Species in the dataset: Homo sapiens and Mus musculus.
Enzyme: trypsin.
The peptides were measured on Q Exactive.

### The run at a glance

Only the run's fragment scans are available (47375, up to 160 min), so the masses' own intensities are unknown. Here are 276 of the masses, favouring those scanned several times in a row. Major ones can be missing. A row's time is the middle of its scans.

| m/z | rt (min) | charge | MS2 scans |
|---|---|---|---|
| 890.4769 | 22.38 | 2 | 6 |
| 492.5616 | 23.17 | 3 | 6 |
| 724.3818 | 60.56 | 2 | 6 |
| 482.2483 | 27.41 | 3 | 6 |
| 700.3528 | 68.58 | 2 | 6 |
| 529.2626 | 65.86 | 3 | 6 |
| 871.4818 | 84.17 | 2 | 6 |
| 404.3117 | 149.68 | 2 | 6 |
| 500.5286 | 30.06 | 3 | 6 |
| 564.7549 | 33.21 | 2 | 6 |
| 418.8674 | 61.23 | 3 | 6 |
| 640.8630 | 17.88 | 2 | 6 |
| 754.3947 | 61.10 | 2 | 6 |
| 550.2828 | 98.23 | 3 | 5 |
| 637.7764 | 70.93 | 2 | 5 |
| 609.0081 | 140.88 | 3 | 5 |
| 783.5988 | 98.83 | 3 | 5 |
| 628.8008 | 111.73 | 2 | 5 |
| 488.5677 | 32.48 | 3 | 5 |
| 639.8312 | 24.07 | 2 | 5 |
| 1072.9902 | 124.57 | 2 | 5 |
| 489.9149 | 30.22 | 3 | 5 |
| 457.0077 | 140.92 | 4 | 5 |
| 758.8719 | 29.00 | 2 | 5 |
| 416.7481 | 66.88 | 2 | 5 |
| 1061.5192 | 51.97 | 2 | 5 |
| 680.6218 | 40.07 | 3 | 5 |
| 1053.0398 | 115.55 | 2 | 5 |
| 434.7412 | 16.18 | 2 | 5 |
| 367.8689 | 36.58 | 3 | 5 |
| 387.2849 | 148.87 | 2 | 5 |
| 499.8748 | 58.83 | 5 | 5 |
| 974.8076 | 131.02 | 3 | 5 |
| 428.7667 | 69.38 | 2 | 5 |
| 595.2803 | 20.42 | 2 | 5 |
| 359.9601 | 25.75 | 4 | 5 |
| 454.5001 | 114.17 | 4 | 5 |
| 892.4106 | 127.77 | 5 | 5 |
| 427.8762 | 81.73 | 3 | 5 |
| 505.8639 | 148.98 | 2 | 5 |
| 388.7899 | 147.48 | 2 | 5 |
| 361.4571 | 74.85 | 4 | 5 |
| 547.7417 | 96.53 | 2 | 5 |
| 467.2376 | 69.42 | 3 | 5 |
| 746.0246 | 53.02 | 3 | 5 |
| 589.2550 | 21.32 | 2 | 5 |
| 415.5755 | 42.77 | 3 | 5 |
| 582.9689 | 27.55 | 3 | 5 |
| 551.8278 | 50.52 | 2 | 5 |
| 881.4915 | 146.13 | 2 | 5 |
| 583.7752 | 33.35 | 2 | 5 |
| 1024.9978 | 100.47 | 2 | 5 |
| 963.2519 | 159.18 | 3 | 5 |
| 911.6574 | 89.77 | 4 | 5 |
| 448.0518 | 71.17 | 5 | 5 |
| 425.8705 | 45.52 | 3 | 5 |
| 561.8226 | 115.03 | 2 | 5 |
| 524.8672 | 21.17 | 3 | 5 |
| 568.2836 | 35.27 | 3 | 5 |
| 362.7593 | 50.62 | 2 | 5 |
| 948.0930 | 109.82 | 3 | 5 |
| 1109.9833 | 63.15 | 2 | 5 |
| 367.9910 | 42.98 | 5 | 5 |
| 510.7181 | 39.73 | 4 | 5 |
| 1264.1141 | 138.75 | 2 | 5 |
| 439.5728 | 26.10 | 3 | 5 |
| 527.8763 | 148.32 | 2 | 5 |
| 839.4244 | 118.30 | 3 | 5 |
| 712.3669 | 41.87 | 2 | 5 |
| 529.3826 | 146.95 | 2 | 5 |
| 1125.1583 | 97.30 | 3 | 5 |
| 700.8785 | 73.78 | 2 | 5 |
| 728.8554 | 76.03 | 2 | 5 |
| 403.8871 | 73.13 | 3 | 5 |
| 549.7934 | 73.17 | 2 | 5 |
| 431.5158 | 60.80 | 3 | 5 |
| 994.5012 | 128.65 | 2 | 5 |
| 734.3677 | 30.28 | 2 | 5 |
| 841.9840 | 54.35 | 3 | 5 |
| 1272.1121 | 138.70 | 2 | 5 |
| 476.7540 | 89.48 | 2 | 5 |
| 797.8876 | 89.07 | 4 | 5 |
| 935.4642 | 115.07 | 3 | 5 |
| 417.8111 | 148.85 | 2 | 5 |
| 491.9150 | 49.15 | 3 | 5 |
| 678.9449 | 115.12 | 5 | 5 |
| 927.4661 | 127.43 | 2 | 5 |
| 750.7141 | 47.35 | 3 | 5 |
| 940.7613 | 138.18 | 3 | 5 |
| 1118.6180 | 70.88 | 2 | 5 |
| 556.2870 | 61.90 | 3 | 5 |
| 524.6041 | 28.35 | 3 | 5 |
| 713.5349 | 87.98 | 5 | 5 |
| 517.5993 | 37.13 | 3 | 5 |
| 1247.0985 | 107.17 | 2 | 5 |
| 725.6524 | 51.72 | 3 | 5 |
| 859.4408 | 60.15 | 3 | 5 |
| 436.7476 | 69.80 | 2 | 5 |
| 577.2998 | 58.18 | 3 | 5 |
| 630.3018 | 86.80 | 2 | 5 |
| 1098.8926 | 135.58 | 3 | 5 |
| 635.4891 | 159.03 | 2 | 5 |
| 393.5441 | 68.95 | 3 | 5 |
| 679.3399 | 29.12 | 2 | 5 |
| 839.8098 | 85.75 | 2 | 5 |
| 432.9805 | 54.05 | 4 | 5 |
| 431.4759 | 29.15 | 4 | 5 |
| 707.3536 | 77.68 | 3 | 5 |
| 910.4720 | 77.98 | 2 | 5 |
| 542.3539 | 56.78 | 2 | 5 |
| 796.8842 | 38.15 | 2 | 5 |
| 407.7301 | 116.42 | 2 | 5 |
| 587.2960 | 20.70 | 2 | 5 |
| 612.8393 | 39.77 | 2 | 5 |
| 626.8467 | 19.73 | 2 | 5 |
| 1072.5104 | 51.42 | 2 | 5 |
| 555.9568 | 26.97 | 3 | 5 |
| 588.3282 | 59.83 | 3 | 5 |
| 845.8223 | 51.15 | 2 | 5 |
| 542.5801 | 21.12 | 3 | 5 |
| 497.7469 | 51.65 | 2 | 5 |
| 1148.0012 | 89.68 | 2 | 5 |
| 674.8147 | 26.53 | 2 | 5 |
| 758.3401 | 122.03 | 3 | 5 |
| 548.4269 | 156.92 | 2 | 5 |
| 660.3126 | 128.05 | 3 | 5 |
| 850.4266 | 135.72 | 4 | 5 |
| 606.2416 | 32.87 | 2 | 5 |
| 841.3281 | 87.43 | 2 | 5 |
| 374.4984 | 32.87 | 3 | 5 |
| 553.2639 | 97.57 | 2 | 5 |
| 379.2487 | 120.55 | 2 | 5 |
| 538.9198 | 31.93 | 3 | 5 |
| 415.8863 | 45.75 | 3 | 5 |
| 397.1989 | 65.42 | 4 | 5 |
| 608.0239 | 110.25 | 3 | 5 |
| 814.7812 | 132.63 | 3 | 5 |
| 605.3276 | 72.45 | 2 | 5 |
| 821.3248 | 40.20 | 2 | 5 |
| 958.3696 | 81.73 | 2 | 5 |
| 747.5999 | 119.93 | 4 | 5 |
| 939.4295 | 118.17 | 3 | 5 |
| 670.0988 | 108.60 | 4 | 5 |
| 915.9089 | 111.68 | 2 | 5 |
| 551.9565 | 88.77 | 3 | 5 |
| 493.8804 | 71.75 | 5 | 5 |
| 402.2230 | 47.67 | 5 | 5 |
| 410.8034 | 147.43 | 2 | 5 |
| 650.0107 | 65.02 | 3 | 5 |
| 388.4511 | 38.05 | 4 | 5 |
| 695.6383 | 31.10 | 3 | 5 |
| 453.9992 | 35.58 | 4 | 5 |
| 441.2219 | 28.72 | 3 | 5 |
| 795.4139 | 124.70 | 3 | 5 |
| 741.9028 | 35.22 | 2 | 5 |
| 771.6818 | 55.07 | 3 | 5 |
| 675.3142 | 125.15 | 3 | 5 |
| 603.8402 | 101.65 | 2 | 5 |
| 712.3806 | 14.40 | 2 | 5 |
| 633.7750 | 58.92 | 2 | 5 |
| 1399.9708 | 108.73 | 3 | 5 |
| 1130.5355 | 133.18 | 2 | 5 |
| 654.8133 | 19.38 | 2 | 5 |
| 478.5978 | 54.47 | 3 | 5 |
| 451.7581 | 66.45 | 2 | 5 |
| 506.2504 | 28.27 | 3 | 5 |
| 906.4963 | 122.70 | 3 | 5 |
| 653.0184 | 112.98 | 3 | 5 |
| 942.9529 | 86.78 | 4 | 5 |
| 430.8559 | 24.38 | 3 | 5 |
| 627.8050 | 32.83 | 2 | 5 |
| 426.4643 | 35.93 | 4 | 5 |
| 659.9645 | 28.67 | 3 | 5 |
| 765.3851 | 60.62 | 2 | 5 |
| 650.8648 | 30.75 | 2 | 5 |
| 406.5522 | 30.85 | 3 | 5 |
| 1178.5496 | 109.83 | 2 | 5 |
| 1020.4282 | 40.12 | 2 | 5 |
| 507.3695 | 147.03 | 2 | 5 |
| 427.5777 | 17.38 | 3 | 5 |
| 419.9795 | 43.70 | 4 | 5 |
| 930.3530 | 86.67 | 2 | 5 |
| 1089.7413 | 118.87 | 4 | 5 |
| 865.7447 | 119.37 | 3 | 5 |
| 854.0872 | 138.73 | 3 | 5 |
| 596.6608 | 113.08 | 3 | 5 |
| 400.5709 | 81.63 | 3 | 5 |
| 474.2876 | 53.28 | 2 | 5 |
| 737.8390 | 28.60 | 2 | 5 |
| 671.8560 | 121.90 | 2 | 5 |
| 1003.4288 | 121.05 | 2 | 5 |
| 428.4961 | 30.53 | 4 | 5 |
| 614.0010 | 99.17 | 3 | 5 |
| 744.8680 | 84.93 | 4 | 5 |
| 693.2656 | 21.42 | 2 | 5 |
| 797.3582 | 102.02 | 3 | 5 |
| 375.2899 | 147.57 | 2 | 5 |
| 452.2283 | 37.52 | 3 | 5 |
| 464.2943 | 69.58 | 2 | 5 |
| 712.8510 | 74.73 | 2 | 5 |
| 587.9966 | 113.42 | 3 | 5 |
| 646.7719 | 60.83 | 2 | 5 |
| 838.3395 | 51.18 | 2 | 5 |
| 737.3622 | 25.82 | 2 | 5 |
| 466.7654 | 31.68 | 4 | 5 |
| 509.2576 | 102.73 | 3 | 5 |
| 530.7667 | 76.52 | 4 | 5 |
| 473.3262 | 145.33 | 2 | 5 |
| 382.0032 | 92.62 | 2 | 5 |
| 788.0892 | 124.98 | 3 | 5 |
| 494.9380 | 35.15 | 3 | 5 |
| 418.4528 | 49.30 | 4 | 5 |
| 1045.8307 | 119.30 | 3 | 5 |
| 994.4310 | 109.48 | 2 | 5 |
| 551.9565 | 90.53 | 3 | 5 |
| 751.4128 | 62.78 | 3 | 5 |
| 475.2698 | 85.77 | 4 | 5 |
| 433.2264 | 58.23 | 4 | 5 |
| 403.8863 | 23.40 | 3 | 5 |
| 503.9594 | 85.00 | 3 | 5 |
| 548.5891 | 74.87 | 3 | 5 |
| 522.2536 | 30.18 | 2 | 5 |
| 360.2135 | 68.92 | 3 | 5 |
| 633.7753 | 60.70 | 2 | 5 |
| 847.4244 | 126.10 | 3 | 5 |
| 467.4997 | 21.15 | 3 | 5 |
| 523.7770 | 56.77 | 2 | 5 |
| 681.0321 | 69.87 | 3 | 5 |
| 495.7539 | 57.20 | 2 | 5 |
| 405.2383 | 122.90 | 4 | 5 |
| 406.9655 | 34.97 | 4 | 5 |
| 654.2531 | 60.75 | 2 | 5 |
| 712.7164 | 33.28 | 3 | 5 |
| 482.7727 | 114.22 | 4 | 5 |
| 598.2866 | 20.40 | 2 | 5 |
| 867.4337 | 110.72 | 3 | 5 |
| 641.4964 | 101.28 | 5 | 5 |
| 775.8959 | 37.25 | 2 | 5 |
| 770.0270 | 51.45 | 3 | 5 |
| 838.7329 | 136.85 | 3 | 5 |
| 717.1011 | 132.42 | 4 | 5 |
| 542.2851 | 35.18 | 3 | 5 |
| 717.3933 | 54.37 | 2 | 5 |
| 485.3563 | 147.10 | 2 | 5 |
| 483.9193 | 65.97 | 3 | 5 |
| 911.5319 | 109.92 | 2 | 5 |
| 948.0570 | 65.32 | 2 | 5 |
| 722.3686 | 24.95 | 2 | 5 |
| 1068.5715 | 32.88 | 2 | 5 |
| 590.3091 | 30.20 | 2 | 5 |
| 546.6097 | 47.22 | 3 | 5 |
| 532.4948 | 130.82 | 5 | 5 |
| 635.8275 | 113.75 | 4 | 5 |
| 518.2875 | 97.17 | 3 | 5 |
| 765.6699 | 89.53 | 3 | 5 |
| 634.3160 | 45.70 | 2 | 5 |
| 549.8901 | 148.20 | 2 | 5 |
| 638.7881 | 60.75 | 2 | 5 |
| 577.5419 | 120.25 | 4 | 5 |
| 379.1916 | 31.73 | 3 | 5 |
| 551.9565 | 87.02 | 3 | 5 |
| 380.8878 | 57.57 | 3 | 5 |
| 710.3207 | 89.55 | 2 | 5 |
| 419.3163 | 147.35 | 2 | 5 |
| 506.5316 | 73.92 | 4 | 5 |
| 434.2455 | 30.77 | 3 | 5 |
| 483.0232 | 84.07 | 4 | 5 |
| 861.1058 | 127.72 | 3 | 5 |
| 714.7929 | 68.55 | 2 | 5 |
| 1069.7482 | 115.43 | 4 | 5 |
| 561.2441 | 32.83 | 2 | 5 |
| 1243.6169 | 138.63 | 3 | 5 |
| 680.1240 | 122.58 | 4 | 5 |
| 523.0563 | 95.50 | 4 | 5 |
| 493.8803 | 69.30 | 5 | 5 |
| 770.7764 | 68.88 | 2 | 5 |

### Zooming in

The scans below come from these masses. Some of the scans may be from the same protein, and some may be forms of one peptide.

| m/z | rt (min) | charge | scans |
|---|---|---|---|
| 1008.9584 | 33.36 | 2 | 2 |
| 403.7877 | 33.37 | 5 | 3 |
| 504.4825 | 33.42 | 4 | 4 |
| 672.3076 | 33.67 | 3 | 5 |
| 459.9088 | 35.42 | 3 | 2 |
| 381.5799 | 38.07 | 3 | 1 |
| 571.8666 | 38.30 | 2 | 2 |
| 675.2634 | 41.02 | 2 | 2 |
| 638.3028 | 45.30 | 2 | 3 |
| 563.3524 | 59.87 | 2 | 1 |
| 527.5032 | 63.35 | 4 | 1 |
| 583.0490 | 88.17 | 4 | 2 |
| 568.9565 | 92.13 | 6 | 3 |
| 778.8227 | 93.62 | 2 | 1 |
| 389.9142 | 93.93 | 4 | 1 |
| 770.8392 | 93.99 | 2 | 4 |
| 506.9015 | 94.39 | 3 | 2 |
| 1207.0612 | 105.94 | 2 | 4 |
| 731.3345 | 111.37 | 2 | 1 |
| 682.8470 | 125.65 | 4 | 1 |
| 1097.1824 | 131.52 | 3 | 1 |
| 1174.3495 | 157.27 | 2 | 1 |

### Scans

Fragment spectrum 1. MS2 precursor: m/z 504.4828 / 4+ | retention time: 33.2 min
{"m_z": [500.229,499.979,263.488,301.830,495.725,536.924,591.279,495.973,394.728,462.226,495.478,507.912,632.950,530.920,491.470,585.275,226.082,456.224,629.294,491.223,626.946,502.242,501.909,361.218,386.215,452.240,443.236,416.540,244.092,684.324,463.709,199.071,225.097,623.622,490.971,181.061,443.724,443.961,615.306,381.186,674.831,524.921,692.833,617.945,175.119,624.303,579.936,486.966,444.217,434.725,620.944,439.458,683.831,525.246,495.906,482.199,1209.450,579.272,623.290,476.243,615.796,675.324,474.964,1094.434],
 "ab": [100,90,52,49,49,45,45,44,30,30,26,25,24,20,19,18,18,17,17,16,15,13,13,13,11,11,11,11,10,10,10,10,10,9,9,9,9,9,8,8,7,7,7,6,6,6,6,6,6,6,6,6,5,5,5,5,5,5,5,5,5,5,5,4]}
Proposed sequence: ENYSHHTQDDRRDVSR
Estimated confidence: almost certain, 99%
From: TATA-binding protein-associated factor 2N (TAF15, Q92804, Homo sapiens)
Matched peaks: y1 at 175.119; internal SH at 225.097; b2-H2O at 226.082; b2 at 244.092; y6+++ at 263.488; y7+++ at 301.830; y3 at 361.218; y6-NH3++ at 386.215; y6++ at 394.728; y10+++ at 416.540; y7-H2O++ at 443.236; y7-NH3++ at 443.724; y7++ at 452.240; y11+++ at 462.226; y4 at 476.243; internal HTQD at 482.199; precursor-H2O++++ at 499.979; precursor-NH3++++ at 500.229; y12+++ at 507.912; y13+++ at 536.924; y14+++ at 591.279; y10-H2O++ at 615.306; y10-NH3++ at 615.796; y10++ at 624.303; y15+++ at 629.294; y11-H2O++ at 683.831; y11-NH3++ at 684.324; y11++ at 692.833; b9-H2O at 1094.434; b10-H2O at 1209.450

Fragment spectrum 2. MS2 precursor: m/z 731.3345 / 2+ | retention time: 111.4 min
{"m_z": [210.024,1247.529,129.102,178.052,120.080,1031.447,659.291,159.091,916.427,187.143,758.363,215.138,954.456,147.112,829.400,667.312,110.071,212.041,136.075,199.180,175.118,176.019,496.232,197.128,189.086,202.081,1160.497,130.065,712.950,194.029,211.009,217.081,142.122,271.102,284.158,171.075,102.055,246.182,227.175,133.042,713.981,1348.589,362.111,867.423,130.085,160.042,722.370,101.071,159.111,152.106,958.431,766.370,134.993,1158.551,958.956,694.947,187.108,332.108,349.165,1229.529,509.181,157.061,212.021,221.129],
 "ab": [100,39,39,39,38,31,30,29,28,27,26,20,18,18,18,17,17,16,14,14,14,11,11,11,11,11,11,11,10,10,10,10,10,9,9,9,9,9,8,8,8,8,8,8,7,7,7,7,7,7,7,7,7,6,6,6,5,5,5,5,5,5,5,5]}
Proposed sequence: LTSEDSAVYFCAR
Estimated confidence: almost certain, 99%
From: Igh protein (Igh, Q99LC4, Mus musculus) (or a close relative)
Matched peaks: imm. E at 102.055; imm. F at 120.080; imm. Y at 136.075; y1 at 175.118; a2 at 187.143; b2-H2O at 197.128; b2 at 215.138; b3-H2O at 284.158; internal SED at 332.108; y3 at 349.165; y4 at 496.232; y5 at 659.291; y6 at 758.363; y7 at 829.400; y8 at 916.427; y9 at 1031.447; y10 at 1160.497; y11-H2O at 1229.529; y11 at 1247.529; y12 at 1348.589

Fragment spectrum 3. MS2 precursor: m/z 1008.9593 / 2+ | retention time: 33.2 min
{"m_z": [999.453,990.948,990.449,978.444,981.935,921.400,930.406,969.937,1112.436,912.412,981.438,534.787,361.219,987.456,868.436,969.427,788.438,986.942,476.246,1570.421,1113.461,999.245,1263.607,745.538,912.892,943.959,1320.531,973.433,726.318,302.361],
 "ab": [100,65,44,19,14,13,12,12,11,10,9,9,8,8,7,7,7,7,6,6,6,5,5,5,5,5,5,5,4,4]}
Proposed sequence: ENYSHHTQDDRRDVSR as its M+2 isotope
Estimated confidence: more likely than not, 80%
From: TATA-binding protein-associated factor 2N (TAF15, Q92804, Homo sapiens), if the peptide is right
Matched peaks: y3 at 361.219; y4 at 476.246; y6 at 788.438; precursor-NH3++ at 999.453; b9 at 1112.436

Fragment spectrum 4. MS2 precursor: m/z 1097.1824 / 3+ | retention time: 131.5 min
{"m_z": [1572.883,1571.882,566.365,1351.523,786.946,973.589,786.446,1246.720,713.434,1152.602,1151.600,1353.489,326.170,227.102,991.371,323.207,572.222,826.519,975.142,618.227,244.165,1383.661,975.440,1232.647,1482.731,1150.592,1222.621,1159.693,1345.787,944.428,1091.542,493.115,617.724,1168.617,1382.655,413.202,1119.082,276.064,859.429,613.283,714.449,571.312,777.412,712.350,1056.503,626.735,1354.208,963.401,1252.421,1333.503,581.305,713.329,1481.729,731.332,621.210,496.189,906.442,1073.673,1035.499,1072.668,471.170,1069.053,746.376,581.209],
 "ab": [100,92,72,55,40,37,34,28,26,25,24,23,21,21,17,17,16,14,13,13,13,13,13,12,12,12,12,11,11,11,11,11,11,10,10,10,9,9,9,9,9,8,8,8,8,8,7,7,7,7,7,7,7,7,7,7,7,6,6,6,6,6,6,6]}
Proposed sequence: not identified

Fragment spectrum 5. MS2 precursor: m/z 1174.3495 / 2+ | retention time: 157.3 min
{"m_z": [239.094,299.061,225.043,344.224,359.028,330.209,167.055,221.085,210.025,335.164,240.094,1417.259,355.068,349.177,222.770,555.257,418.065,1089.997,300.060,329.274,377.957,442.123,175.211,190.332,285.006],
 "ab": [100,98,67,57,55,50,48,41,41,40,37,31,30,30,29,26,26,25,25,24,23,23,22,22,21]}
Proposed sequence: unidentified

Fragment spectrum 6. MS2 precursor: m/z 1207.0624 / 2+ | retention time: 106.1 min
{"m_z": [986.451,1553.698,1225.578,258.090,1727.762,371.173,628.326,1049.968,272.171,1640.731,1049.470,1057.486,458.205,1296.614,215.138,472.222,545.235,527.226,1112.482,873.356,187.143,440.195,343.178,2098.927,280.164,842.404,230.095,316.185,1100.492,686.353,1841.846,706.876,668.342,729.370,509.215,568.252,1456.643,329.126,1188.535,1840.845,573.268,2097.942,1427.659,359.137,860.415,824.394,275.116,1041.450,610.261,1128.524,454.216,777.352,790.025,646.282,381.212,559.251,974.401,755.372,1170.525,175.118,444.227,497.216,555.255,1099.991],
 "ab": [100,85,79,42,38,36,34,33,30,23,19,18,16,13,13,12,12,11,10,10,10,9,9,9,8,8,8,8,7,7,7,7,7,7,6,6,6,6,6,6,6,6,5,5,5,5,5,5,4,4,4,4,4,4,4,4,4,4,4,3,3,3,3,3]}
Proposed sequence: TITPC[Carbamidomethyl]ISSPC[Carbamidomethyl]APAAPC[Carbamidomethyl]TPC[Carbamidomethyl]VPR
Estimated confidence: almost certain, 99%
Matched peaks: y1 at 175.118; a2 at 187.143; b2 at 215.138; internal PC[Carbamidomethyl]-CO at 230.095; internal PC[Carbamidomethyl] at 258.090; y2 at 272.171; b3 at 316.185; internal PC[Carbamidomethyl]A at 329.126; internal TPC[Carbamidomethyl] at 359.137; internal PC[Carbamidomethyl]I at 371.173; internal PC[Carbamidomethyl]IS at 458.205; internal ITPC[Carbamidomethyl] at 472.222; internal PC[Carbamidomethyl]APA at 497.216; internal PC[Carbamidomethyl]ISS at 545.235; b5-H2O at 555.255; internal PC[Carbamidomethyl]APAA at 568.252; b5 at 573.268; y5 at 628.326; b6-H2O at 668.342; b6 at 686.353; y6 at 729.370; b7-H2O at 755.372; y14++ at 777.352; b8-H2O at 842.404; b8 at 860.415; y8 at 986.451; y19++ at 1049.470; y19++ isotope at 1049.968; y9 at 1057.486; y20++ at 1099.991; y20++ isotope at 1100.492; y10 at 1128.524; b11-H2O at 1170.525; b11 at 1188.535; y11 at 1225.578; y12 at 1296.614; b14 at 1427.659; y13 at 1456.643; y14 at 1553.698; y15 at 1640.731; y16 at 1727.762; y17 at 1840.845; y17 isotope at 1841.846; y19 at 2097.942

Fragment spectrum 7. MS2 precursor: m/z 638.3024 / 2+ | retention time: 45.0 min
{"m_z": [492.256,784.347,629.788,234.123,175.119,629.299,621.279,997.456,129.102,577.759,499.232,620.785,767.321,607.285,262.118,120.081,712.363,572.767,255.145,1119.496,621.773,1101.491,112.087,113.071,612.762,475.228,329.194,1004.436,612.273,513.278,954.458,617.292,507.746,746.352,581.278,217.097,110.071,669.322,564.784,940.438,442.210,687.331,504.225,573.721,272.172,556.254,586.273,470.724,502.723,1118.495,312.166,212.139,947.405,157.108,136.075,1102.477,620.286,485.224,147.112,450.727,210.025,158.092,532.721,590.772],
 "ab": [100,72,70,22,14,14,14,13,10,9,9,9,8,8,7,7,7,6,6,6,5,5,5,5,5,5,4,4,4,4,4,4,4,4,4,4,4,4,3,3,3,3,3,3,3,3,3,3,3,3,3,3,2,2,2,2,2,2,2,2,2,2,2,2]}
Proposed sequence: NFGGHRDYGPR
Estimated confidence: almost certain, 99%
From: TATA-binding protein-associated factor 2N (TAF15, Q92804, Homo sapiens)
Matched peaks: imm. H at 110.071; imm. R-NH3 at 112.087; imm. F at 120.081; imm. Y at 136.075; y1-H2O at 157.108; y1-NH3 at 158.092; y1 at 175.119; a2 at 234.123; y2-NH3 at 255.145; b2 at 262.118; y2 at 272.172; y3-NH3 at 312.166; y3 at 329.194; y7-NH3++ at 442.210; y7++ at 450.727; y8-NH3++ at 470.724; y4-NH3 at 475.228; y4 at 492.256; y9-NH3++ at 499.232; b9++ at 502.723; y9++ at 507.746; y10-NH3++ at 572.767; y10++ at 581.278; y5 at 607.285; precursor-H2O++ at 629.299; precursor-NH3++ at 629.788; b6 at 669.322; y6-NH3 at 746.352; b7-NH3 at 767.321; b7 at 784.347; y8-NH3 at 940.438; b8 at 947.405; y9-NH3 at 997.456; b9 at 1004.436; b10 at 1101.491

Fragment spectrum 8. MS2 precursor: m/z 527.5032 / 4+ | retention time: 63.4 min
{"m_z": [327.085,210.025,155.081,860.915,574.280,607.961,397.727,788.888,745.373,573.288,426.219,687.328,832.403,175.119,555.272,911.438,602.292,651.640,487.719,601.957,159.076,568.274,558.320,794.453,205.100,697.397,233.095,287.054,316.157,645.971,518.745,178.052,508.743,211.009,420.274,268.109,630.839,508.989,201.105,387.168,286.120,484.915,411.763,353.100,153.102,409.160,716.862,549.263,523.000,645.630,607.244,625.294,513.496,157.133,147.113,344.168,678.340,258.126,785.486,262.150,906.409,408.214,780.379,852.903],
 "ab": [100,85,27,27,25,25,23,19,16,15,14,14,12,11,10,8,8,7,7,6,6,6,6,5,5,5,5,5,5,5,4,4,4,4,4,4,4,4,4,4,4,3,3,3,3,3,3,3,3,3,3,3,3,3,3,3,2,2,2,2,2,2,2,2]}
Proposed sequence: GPMTGSSGGDR[Dimethyl]GGFKNFGGHR
Estimated confidence: more likely than not, 75%
Other possibilities: GPMTGSSGGDRGGFK[Dimethyl]NFGGHR (less likely, 10%)
The doubt is over which residue is modified.
From: TATA-binding protein-associated factor 2N (TAF15, Q92804, Homo sapiens)
Matched peaks (best match): b2 at 155.081; internal TG at 159.076; y1 at 175.119; y4-NH3++ at 205.100; internal MT at 233.095; a3 at 258.126; b3-H2O at 268.109; b3 at 286.120; y6++ at 344.168; b4 at 387.168; y7++ at 408.214; y4 at 426.219; precursor-H2O++++ at 523.000; y16+++ at 555.272; y5 at 573.288; y17+++ at 574.280; y18+++ at 607.961; y11++ at 630.839; y19+++ at 651.640; y6 at 687.328; y13++ at 716.862; y14++ at 745.373; y15-NH3++ at 780.379; y15++ at 788.888; y16++ at 832.403; y17++ at 860.915; y18++ at 911.438

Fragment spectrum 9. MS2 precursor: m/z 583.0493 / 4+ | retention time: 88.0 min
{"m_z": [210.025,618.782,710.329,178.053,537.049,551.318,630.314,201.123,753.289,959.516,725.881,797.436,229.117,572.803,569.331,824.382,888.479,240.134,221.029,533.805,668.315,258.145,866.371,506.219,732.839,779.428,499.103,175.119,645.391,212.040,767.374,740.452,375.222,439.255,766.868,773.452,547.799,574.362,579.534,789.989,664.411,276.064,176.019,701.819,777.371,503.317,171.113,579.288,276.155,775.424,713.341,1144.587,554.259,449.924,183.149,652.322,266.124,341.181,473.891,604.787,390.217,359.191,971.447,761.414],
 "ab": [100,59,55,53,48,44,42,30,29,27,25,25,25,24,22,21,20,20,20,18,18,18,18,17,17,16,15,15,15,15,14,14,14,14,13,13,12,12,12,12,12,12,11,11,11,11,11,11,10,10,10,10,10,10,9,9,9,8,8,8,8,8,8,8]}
Proposed sequence: EKTPLIDLC[Carbamidomethyl]DGQADQAAKVEK
Estimated confidence: almost certain, 99%
From: Constitutive coactivator of PPAR-gamma-like protein 1 (FAM120A, Q9NZB2, Homo sapiens)
Matched peaks: internal ID-CO at 201.123; internal ID at 229.117; b2-H2O at 240.134; b2 at 258.145; internal C[Carbamidomethyl]D at 276.064; y2 at 276.155; b3-H2O at 341.181; b3 at 359.191; y3 at 375.222; b7-H2O++ at 390.217; internal PLID at 439.255; y13+++ at 473.891; y4 at 503.317; b5-H2O at 551.318; b5 at 569.331; y11++ at 572.803; y5 at 574.362; y12++ at 630.314; y6 at 645.391; b18+++ at 652.322; b6-H2O at 664.411; y13-NH3++ at 701.819; y13++ at 710.329; y14++ at 766.868; y14++ isotope at 767.374; y7 at 773.452; b7-H2O at 779.428; b7 at 797.436; y15++ at 824.382; y8 at 888.479; y9 at 959.516; y11 at 1144.587

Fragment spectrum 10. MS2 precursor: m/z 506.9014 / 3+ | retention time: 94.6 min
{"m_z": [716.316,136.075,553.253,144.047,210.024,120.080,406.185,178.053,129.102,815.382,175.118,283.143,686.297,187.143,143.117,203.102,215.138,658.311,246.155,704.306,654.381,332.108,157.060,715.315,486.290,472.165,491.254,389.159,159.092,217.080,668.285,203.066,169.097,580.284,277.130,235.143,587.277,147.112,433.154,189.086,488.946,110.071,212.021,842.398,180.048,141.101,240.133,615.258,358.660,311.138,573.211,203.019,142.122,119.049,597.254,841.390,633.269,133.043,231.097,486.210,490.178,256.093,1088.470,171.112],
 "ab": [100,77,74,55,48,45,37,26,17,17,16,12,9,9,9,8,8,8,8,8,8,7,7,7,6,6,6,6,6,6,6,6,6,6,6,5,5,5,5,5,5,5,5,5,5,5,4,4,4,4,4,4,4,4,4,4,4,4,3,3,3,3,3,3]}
Relative to scan 2, the neutral mass is about 57.03 Da heavier. The peaks in common include that scan's b2 and y1. Shifted by that mass: that scan's y3 to 406.185, y4 to 553.253, y5 to 716.316, y6 to 815.382, y9 to 1088.470.
Proposed sequence: LTSEDSAVYFC[Carbamidomethyl]AR
Estimated confidence: almost certain, 99%
From: Igh protein (Igh, Q99LC4, Mus musculus) (or a close relative)
Matched peaks: imm. F at 120.080; imm. C(cam) at 133.043; imm. Y at 136.075; internal AV-CO at 143.117; internal AV at 171.112; y1 at 175.118; a2 at 187.143; internal TS at 189.086; internal DS at 203.066; b2 at 215.138; internal SE at 217.080; y2 at 246.155; y4++ at 277.130; internal YF-CO at 283.143; internal YF at 311.138; internal SED at 332.108; y5++ at 358.660; y3-NH3 at 389.159; y3 at 406.185; internal TSED at 433.154; y4 at 553.253; b6-H2O at 615.258; b6 at 633.269; b7-H2O at 686.297; b7 at 704.306; y5 at 716.316; y6 at 815.382; y9 at 1088.470

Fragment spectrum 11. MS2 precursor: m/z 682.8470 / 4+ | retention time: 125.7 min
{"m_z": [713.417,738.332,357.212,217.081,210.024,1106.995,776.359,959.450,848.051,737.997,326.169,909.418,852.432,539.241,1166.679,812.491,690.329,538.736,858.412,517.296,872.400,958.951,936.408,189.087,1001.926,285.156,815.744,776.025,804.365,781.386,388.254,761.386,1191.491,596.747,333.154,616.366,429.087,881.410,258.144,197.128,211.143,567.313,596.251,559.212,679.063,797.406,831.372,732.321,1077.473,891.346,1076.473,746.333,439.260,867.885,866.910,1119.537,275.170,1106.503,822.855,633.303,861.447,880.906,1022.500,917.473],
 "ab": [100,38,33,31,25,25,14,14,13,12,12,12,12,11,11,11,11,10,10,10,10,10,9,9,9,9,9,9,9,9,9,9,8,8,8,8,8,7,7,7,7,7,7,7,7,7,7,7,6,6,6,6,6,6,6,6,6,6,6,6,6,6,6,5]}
Proposed sequence: GVQGFQDYIEKHC[Carbamidomethyl]PSAVVPVELQK
Estimated confidence: highly likely, 90%
From: Constitutive coactivator of PPAR-gamma-like protein 1 (FAM120A, Q9NZB2, Homo sapiens)
Matched peaks: y2-NH3 at 258.144; y2 at 275.170; b3 at 285.156; internal PVE at 326.169; internal QGF at 333.154; y6++ at 357.212; y3 at 388.254; y4 at 517.296; internal PVELQ at 567.313; y5 at 616.366; b11++ at 633.303; y6 at 713.417; b7 at 732.321; y7 at 812.491; y15-NH3++ at 852.432; b16++ at 909.418; b17++ at 958.951; b17++ isotope at 959.450; y11 at 1166.679

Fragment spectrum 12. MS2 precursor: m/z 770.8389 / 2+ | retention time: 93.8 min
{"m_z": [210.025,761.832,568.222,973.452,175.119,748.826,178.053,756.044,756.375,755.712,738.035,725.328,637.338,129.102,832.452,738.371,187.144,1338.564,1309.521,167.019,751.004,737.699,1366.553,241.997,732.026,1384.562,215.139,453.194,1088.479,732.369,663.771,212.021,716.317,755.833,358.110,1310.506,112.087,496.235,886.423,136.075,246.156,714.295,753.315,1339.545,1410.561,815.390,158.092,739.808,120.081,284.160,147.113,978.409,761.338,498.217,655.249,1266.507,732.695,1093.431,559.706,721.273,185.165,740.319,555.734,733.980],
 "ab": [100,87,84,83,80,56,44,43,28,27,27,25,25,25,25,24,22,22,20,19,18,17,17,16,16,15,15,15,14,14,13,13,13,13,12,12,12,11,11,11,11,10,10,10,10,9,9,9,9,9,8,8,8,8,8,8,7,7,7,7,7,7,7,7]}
Against scan 10, this peptide measures about 21.98 Da heavier. Recurring here: scan 10's b2, y1, y2, y5, y6 and y9. Moved by the same mass: scan 10's b6 to 655.249.
Proposed sequence: LTSEDSAVYFC[Carbamidomethyl]AR, carrying a sodium ion in place of a proton (+21.982 Da) at an undetermined site
Estimated confidence: highly likely, 90%
From: Igh protein (Igh, Q99LC4, Mus musculus) (or a close relative)
Matched peaks: imm. R-NH3 at 112.087; imm. F at 120.081; imm. Y at 136.075; y1-NH3 at 158.092; y1 at 175.119; a2 at 187.144; b2 at 215.139; y2 at 246.156; b3-H2O at 284.160; b4 at 453.194; b5 at 568.222; b6 at 655.249; y11++ at 663.771; y12++ at 714.295; y5 at 716.317; precursor-H2O++ at 761.832; y6 at 815.390; y7 at 886.423; y8 at 973.452; y9 at 1088.479; y11-NH3 at 1309.521; a12 at 1338.564; b12 at 1366.553; y12-NH3 at 1410.561

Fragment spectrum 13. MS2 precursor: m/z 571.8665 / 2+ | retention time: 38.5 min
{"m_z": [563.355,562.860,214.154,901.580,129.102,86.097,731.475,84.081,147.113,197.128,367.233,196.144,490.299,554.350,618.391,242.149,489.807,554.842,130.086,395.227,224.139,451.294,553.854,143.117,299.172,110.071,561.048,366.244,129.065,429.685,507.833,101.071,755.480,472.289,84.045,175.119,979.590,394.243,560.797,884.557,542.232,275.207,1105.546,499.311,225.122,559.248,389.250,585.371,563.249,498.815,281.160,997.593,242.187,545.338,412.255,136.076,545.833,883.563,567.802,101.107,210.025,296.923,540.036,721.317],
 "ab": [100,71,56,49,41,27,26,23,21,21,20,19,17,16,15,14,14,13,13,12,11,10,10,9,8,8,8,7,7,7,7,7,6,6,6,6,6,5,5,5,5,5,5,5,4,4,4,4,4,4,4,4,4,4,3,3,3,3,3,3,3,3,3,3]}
Proposed sequence: QIGIIKTNKK
Estimated confidence: almost certain, 99%
From: TATA-binding protein-associated factor 2N (TAF15, Q92804, Homo sapiens) (or a close relative)
Matched peaks: imm. Q-NH3 at 84.045; imm. K-NH3 at 84.081; imm. L/I at 86.097; a1 at 101.071; imm. K at 101.107; y1-H2O at 129.102; y1-NH3 at 130.086; y1 at 147.113; a2 at 214.154; b2-H2O at 224.139; b2-NH3 at 225.122; b2 at 242.149; internal IK at 242.187; y2 at 275.207; b3-H2O at 281.160; b3 at 299.172; y6++ at 366.244; y3 at 389.250; b4-H2O at 394.243; b4-NH3 at 395.227; b4 at 412.255; y8++ at 451.294; y4-H2O at 472.289; b9-H2O++ at 489.807; y4 at 490.299; b9++ at 498.815; y9++ at 507.833; precursor-H2O++ at 562.860; precursor-NH3++ at 563.355; y5 at 618.391; y6 at 731.475; y8-H2O at 883.563; y8-NH3 at 884.557; y8 at 901.580; b9-NH3 at 979.590

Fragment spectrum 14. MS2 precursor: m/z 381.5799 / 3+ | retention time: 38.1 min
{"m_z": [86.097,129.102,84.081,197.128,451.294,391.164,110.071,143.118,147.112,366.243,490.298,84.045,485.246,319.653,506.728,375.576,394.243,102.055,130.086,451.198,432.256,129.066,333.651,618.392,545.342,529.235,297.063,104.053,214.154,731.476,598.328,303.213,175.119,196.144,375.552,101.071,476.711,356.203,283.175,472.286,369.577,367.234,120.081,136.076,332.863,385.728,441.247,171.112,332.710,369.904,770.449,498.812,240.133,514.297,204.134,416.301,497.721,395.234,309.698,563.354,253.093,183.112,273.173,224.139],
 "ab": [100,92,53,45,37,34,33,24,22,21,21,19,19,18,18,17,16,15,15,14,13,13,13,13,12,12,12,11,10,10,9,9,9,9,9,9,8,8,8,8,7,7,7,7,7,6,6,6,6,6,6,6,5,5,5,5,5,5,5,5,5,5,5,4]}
Same neutral mass as scan 13, in a different charge state and at about the same time. Recurring here: scan 13's b9++, y1, y4, y5, y6, y6++ and y8++.
Proposed sequence: QIGIIKTNKK
Estimated confidence: almost certain, 99%
From: TATA-binding protein-associated factor 2N (TAF15, Q92804, Homo sapiens) (or a close relative)
Matched peaks: imm. Q-NH3 at 84.045; imm. K-NH3 at 84.081; imm. L/I at 86.097; a1 at 101.071; y1-H2O at 129.102; y1-NH3 at 130.086; y1 at 147.112; a2 at 214.154; b2-H2O at 224.139; y5++ at 309.698; y6++ at 366.243; precursor-H2O+++ at 375.576; b4-H2O at 394.243; y8++ at 451.294; y4-H2O at 472.286; y4 at 490.298; b9++ at 498.812; y5 at 618.392; y6 at 731.476

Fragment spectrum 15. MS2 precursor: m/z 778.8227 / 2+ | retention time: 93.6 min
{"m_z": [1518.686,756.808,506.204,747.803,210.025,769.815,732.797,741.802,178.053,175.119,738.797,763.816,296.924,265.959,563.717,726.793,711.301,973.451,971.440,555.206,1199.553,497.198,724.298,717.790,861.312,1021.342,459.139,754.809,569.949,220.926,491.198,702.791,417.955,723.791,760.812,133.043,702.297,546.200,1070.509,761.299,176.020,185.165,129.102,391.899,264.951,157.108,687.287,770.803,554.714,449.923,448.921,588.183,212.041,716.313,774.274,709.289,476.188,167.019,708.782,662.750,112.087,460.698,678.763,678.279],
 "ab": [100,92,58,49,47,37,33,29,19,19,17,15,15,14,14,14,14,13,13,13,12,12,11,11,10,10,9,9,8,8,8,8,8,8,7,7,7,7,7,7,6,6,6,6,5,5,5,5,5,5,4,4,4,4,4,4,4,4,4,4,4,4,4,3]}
Proposed sequence: no confident match

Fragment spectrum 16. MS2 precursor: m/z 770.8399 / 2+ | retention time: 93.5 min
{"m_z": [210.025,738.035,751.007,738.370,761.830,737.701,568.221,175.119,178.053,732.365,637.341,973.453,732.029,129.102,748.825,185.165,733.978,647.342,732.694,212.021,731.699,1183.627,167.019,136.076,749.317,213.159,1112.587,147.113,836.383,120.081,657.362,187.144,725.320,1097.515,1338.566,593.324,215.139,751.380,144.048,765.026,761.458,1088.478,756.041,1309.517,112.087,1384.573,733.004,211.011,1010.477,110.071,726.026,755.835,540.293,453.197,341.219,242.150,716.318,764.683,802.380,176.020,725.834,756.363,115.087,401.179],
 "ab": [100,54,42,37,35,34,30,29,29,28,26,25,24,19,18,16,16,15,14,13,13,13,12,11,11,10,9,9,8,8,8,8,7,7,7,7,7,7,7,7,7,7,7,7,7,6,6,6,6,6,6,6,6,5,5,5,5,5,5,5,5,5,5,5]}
Proposed sequence: LTSEDSAVYFC[Carbamidomethyl]AR + a sodium ion in place of a proton (+21.982 Da) (site open)
Estimated confidence: about even, 40%
From: Igh protein (Igh, Q99LC4, Mus musculus) (or a close relative), if the peptide is right
Matched peaks: imm. R-NH3 at 112.087; imm. F at 120.081; imm. Y at 136.076; y1 at 175.119; a2 at 187.144; b2 at 215.139; b4 at 453.197; b5 at 568.221; y5 at 716.318; precursor-H2O++ at 761.830; y8 at 973.453; y9 at 1088.478; y11-NH3 at 1309.517

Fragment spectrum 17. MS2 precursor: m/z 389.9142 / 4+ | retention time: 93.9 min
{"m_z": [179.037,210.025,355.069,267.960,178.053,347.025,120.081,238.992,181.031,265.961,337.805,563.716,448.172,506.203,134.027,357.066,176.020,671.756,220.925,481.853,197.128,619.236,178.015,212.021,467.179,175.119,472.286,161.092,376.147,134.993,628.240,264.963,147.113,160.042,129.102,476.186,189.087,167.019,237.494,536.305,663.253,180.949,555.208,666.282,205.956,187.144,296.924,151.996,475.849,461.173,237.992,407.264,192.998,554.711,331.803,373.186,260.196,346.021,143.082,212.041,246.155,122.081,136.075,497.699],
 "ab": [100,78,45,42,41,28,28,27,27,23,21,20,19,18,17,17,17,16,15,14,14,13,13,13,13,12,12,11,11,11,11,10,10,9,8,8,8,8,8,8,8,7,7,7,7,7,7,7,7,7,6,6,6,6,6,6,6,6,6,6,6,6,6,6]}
Proposed sequence: LTSEDSAVYFC[Carbamidomethyl]AR plus a calcium ion in place of two protons (+37.947 Da), site not determined
Estimated confidence: less likely, 35%
From: Igh protein (Igh, Q99LC4, Mus musculus) (or a close relative), if the peptide is right
Matched peaks: imm. F at 120.081; imm. Y at 136.075; y1 at 175.119; a2 at 187.144; b2-H2O at 197.128; y2 at 246.155; y9-H2O++ at 554.711; y9-NH3++ at 555.208; y9++ at 563.716; y10-H2O++ at 619.236; y10++ at 628.240; y11++ at 671.756

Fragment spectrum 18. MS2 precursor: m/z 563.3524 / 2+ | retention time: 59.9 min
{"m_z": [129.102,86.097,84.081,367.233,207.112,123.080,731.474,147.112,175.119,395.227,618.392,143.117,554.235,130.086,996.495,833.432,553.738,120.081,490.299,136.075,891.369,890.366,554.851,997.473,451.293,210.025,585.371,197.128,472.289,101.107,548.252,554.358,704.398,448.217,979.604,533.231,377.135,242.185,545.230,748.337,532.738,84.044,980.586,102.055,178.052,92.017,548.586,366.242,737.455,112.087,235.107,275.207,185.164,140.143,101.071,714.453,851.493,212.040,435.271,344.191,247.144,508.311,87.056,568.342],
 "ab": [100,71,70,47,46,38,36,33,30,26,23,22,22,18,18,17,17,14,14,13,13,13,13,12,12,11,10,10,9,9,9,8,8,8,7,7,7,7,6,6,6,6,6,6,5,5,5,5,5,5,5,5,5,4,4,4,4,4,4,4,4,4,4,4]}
Against scan 14, the neutral mass is about 17.03 Da lighter. The peaks in common include scan 14's y1, y4, y5, y6, y6++ and y8++.
Proposed sequence: [Gln->pyro-Glu]-QIGIIKTNKK
Estimated confidence: almost certain, 99%
From: TATA-binding protein-associated factor 2N (TAF15, Q92804, Homo sapiens) (or a close relative)
Matched peaks: a1 at 84.044; imm. K-NH3 at 84.081; imm. L/I at 86.097; imm. N at 87.056; imm. Q at 101.071; imm. K at 101.107; y1-H2O at 129.102; y1-NH3 at 130.086; y1 at 147.112; a2 at 197.128; b2-H2O at 207.112; y2 at 275.207; internal KTN at 344.191; y6++ at 366.242; a4 at 367.233; b4 at 395.227; y8++ at 451.293; y4-H2O at 472.289; y4 at 490.299; b5 at 508.311; y5 at 618.392; y6-NH3 at 714.453; y6 at 731.474; b7 at 737.455; b8 at 851.493

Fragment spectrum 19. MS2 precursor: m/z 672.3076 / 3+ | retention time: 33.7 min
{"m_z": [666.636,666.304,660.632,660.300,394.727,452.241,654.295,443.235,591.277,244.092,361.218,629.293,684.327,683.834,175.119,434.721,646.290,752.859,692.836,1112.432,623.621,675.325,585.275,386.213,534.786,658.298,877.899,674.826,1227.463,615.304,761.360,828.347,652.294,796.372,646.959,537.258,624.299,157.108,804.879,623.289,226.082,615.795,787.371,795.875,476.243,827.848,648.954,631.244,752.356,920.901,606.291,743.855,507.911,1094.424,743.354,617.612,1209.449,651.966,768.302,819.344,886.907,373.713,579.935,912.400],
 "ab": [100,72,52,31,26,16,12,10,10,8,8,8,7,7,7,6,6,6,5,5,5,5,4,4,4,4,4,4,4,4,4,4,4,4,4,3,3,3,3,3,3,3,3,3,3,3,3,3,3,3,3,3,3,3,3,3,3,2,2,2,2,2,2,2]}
Same neutral mass as scan 1, at another charge and at about the same time. The peaks in common include that scan's y3, y4, y6++, y7++, y10++, y11++, y14+++ and y15+++.
Proposed sequence: ENYSHHTQDDRRDVSR
Estimated confidence: almost certain, 99%
From: TATA-binding protein-associated factor 2N (TAF15, Q92804, Homo sapiens)
Matched peaks: y1-H2O at 157.108; y1 at 175.119; b2-H2O at 226.082; b2 at 244.092; y3 at 361.218; y6-NH3++ at 386.213; y6++ at 394.727; y7-H2O++ at 443.235; y7++ at 452.241; y4 at 476.243; y14+++ at 591.277; y10-H2O++ at 615.304; y10-NH3++ at 615.795; y10++ at 624.299; y15+++ at 629.293; b5 at 631.244; precursor-H2O+++ at 666.304; precursor-NH3+++ at 666.636; y11-H2O++ at 683.834; y11-NH3++ at 684.327; y11++ at 692.836; y12-H2O++ at 752.356; y12-NH3++ at 752.859; y12++ at 761.360; b6 at 768.302; y13-H2O++ at 795.875; y13-NH3++ at 796.372; y13++ at 804.879; b13-NH3++ at 819.344; b13++ at 827.848; b13++ isotope at 828.347; y14-NH3++ at 877.899; b15++ at 920.901; b9-H2O at 1094.424; b9 at 1112.432; b10-H2O at 1209.449; b10 at 1227.463

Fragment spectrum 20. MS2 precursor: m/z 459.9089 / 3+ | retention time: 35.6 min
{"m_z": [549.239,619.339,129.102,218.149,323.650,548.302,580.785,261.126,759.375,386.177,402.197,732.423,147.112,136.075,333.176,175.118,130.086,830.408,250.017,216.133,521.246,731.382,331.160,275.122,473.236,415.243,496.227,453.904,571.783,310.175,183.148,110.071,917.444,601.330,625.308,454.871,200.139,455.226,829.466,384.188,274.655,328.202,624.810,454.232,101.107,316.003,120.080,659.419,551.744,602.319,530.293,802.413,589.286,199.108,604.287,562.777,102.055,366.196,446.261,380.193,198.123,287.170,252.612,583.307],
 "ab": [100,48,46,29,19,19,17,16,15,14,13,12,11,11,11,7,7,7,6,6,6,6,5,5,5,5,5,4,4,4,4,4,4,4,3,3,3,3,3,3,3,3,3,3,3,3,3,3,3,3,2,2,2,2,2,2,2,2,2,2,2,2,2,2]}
Proposed sequence: NRDYPLASKDAK
Estimated confidence: almost certain, 99%
From: Inosine-5'-monophosphate dehydrogenase 2 (IMPDH2, P12268, Homo sapiens)
Matched peaks: imm. K at 101.107; y1-H2O at 129.102; y1-NH3 at 130.086; imm. Y at 136.075; y1 at 147.112; internal SK-H2O at 198.123; y2-H2O at 200.139; internal SK at 216.133; y2 at 218.149; y5++ at 274.655; b4++ at 275.122; internal ASK at 287.170; y6++ at 310.175; b5++ at 323.650; internal SKD at 331.160; y3 at 333.176; b6++ at 380.193; b3 at 386.177; internal ASKD at 402.197; y8++ at 415.243; precursor-H2O+++ at 453.904; precursor-NH3+++ at 454.232; a4 at 521.246; y5-H2O at 530.293; y5 at 548.302; b4 at 549.239; b10-H2O++ at 571.783; b10++ at 580.785; y6-H2O at 601.330; y6 at 619.339; a6 at 731.382; y7 at 732.423; b6 at 759.375; a7 at 802.413; b7 at 830.408; b8 at 917.444

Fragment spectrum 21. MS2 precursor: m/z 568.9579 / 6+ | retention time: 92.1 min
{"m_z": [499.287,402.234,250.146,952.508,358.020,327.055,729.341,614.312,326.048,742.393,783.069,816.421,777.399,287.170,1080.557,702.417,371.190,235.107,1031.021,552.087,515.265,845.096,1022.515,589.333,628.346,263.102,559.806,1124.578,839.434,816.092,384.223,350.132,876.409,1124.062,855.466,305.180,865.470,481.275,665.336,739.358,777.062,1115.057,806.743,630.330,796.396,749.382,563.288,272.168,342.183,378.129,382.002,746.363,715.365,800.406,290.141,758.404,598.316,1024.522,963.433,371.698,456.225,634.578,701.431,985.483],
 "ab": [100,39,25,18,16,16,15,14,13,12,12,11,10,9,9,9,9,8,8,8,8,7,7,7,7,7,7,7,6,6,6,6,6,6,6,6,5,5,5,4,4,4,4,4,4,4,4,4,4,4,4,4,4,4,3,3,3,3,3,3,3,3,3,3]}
Proposed sequence: TGKPMINLYTDKDTGKPKGEATVSFDDPPSAK
Estimated confidence: almost certain, 99%
From: TATA-binding protein-associated factor 2N (TAF15, Q92804, Homo sapiens)
Matched peaks: internal SF at 235.107; y5++ at 250.146; internal FD at 263.102; b3 at 287.170; y3 at 305.180; internal PMI at 342.183; internal SFD at 350.132; b7++ at 371.698; internal FDD at 378.129; b4 at 384.223; y4 at 402.234; internal PMIN at 456.225; y5-H2O at 481.275; y5 at 499.287; b5 at 515.265; y6 at 614.312; b6 at 628.346; y7 at 729.341; b7 at 742.393; b21+++ at 749.382; b22+++ at 783.069; b23+++ at 816.092; b23+++ isotope at 816.421; b24+++ at 845.096; b8 at 855.466; y8 at 876.409; y9 at 963.433; b21-NH3++ at 1115.057

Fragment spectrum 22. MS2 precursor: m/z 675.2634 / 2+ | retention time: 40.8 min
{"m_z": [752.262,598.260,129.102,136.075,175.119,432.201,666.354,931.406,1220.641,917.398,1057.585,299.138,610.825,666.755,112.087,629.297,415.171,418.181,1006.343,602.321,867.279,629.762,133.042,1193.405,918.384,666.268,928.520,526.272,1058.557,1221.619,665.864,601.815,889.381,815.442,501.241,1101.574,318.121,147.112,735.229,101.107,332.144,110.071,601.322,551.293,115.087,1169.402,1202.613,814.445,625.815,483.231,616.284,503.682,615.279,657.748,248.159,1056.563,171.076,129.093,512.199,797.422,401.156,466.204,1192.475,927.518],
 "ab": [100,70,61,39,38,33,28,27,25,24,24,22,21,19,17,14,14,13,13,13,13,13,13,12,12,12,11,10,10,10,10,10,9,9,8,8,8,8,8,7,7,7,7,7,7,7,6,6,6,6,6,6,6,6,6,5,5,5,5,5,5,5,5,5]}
Proposed sequence: YYRDPC[Carbamidomethyl]C[Carbamidomethyl]C[Carbamidomethyl]R
Estimated confidence: almost certain, 98%
Matched peaks: imm. R-NH3 at 112.087; imm. C(cam) at 133.042; imm. Y at 136.075; y1 at 175.119; a2 at 299.138; y2-NH3 at 318.121; b3-NH3 at 466.204; b3 at 483.231; y7-NH3++ at 503.682; y7++ at 512.199; b4 at 598.260; precursor-NH3++ at 666.755; y5-NH3 at 735.229; y5 at 752.262; y6 at 867.279

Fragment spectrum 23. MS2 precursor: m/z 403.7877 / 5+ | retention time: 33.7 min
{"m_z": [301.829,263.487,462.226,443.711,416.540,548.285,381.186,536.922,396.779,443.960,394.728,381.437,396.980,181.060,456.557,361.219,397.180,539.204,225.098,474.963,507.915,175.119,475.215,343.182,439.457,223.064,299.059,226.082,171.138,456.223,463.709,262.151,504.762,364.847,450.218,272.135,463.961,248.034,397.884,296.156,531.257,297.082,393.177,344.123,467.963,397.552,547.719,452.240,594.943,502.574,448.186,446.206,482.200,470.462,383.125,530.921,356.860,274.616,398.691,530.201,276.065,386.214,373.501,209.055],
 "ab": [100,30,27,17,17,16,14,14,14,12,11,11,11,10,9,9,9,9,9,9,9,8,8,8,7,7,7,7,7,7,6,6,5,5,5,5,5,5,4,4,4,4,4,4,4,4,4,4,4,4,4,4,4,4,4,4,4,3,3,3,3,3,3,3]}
Same neutral mass as scan 1, at another charge and at about the same time. The peaks in common include that scan's y6++, y6+++, y7++, y7+++, y10+++, y11+++, y12+++ and y13+++.
Proposed sequence: ENYSHHTQDDRRDVSR
Estimated confidence: almost certain, 99%
From: TATA-binding protein-associated factor 2N (TAF15, Q92804, Homo sapiens)
Matched peaks: y1 at 175.119; internal SH at 225.098; b2-H2O at 226.082; y2 at 262.151; y6+++ at 263.487; internal DR at 272.135; y7+++ at 301.829; y3 at 361.219; y6-NH3++ at 386.214; y6++ at 394.728; y10+++ at 416.540; y7++ at 452.240; y11+++ at 462.226; internal HTQD at 482.200; y12+++ at 507.915; y13+++ at 536.922; b9-H2O++ at 547.719

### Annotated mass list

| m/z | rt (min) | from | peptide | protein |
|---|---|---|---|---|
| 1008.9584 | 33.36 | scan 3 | ENYSHHTQDDRRDVSR as its M+2 isotope (uncertain) | TAF15, if the peptide is right |
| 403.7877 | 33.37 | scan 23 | ENYSHHTQDDRRDVSR | TAF15 |
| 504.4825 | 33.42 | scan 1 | ENYSHHTQDDRRDVSR | TAF15 |
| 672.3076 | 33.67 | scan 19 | ENYSHHTQDDRRDVSR | TAF15 |
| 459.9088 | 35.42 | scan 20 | NRDYPLASKDAK | IMPDH2 |
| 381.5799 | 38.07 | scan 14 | QIGIIKTNKK | TAF15 (or a close relative) |
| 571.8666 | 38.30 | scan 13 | QIGIIKTNKK | TAF15 (or a close relative) |
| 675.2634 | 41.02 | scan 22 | YYRDPC[Carbamidomethyl]C[Carbamidomethyl]C[Carbamidomethyl]R | - |
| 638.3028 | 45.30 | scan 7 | NFGGHRDYGPR | TAF15 |
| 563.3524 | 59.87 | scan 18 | [Gln->pyro-Glu]-QIGIIKTNKK | TAF15 (or a close relative) |
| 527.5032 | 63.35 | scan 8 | GPMTGSSGGDR[Dimethyl]GGFKNFGGHR (site uncertain) | TAF15 |
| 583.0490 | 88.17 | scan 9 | EKTPLIDLC[Carbamidomethyl]DGQADQAAKVEK | FAM120A |
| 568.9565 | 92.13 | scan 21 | TGKPMINLYTDKDTGKPKGEATVSFDDPPSAK | TAF15 |
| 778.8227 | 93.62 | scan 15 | not assigned | - |
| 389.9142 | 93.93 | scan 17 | LTSEDSAVYFC[Carbamidomethyl]AR with a calcium ion in place of two protons (+37.947 Da) (unlocalised) (only a guess) | Igh (or a close relative), if the peptide is right |
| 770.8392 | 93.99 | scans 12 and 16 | LTSEDSAVYFC[Carbamidomethyl]AR plus a sodium ion in place of a proton (+21.982 Da), site not determined | Igh (or a close relative) |
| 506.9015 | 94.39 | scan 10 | LTSEDSAVYFC[Carbamidomethyl]AR | Igh (or a close relative) |
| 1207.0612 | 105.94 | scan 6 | TITPC[Carbamidomethyl]ISSPC[Carbamidomethyl]APAAPC[Carbamidomethyl]TPC[Carbamidomethyl]VPR | - |
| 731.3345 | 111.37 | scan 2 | LTSEDSAVYFCAR | Igh (or a close relative) |
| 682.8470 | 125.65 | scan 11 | GVQGFQDYIEKHC[Carbamidomethyl]PSAVVPVELQK | FAM120A |
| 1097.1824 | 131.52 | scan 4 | not assigned | - |
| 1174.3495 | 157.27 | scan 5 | not assigned | - |

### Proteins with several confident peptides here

- Scans 1, 7, 8, 13, 14, 18, 19, 21 and 23: 5 peptides of TATA-binding protein-associated factor 2N (TAF15, Q92804, Homo sapiens). These scans cover residues 154-169, 196-221 and 256-297 of its 592 residues. 1 of the peptides could also come from a close relative. Scan 3 may belong here too.
- Scans 9 and 11: 2 peptides of Constitutive coactivator of PPAR-gamma-like protein 1 (FAM120A, Q9NZB2, Homo sapiens). These scans cover residues 2-25 and 817-837 of its 1118 residues.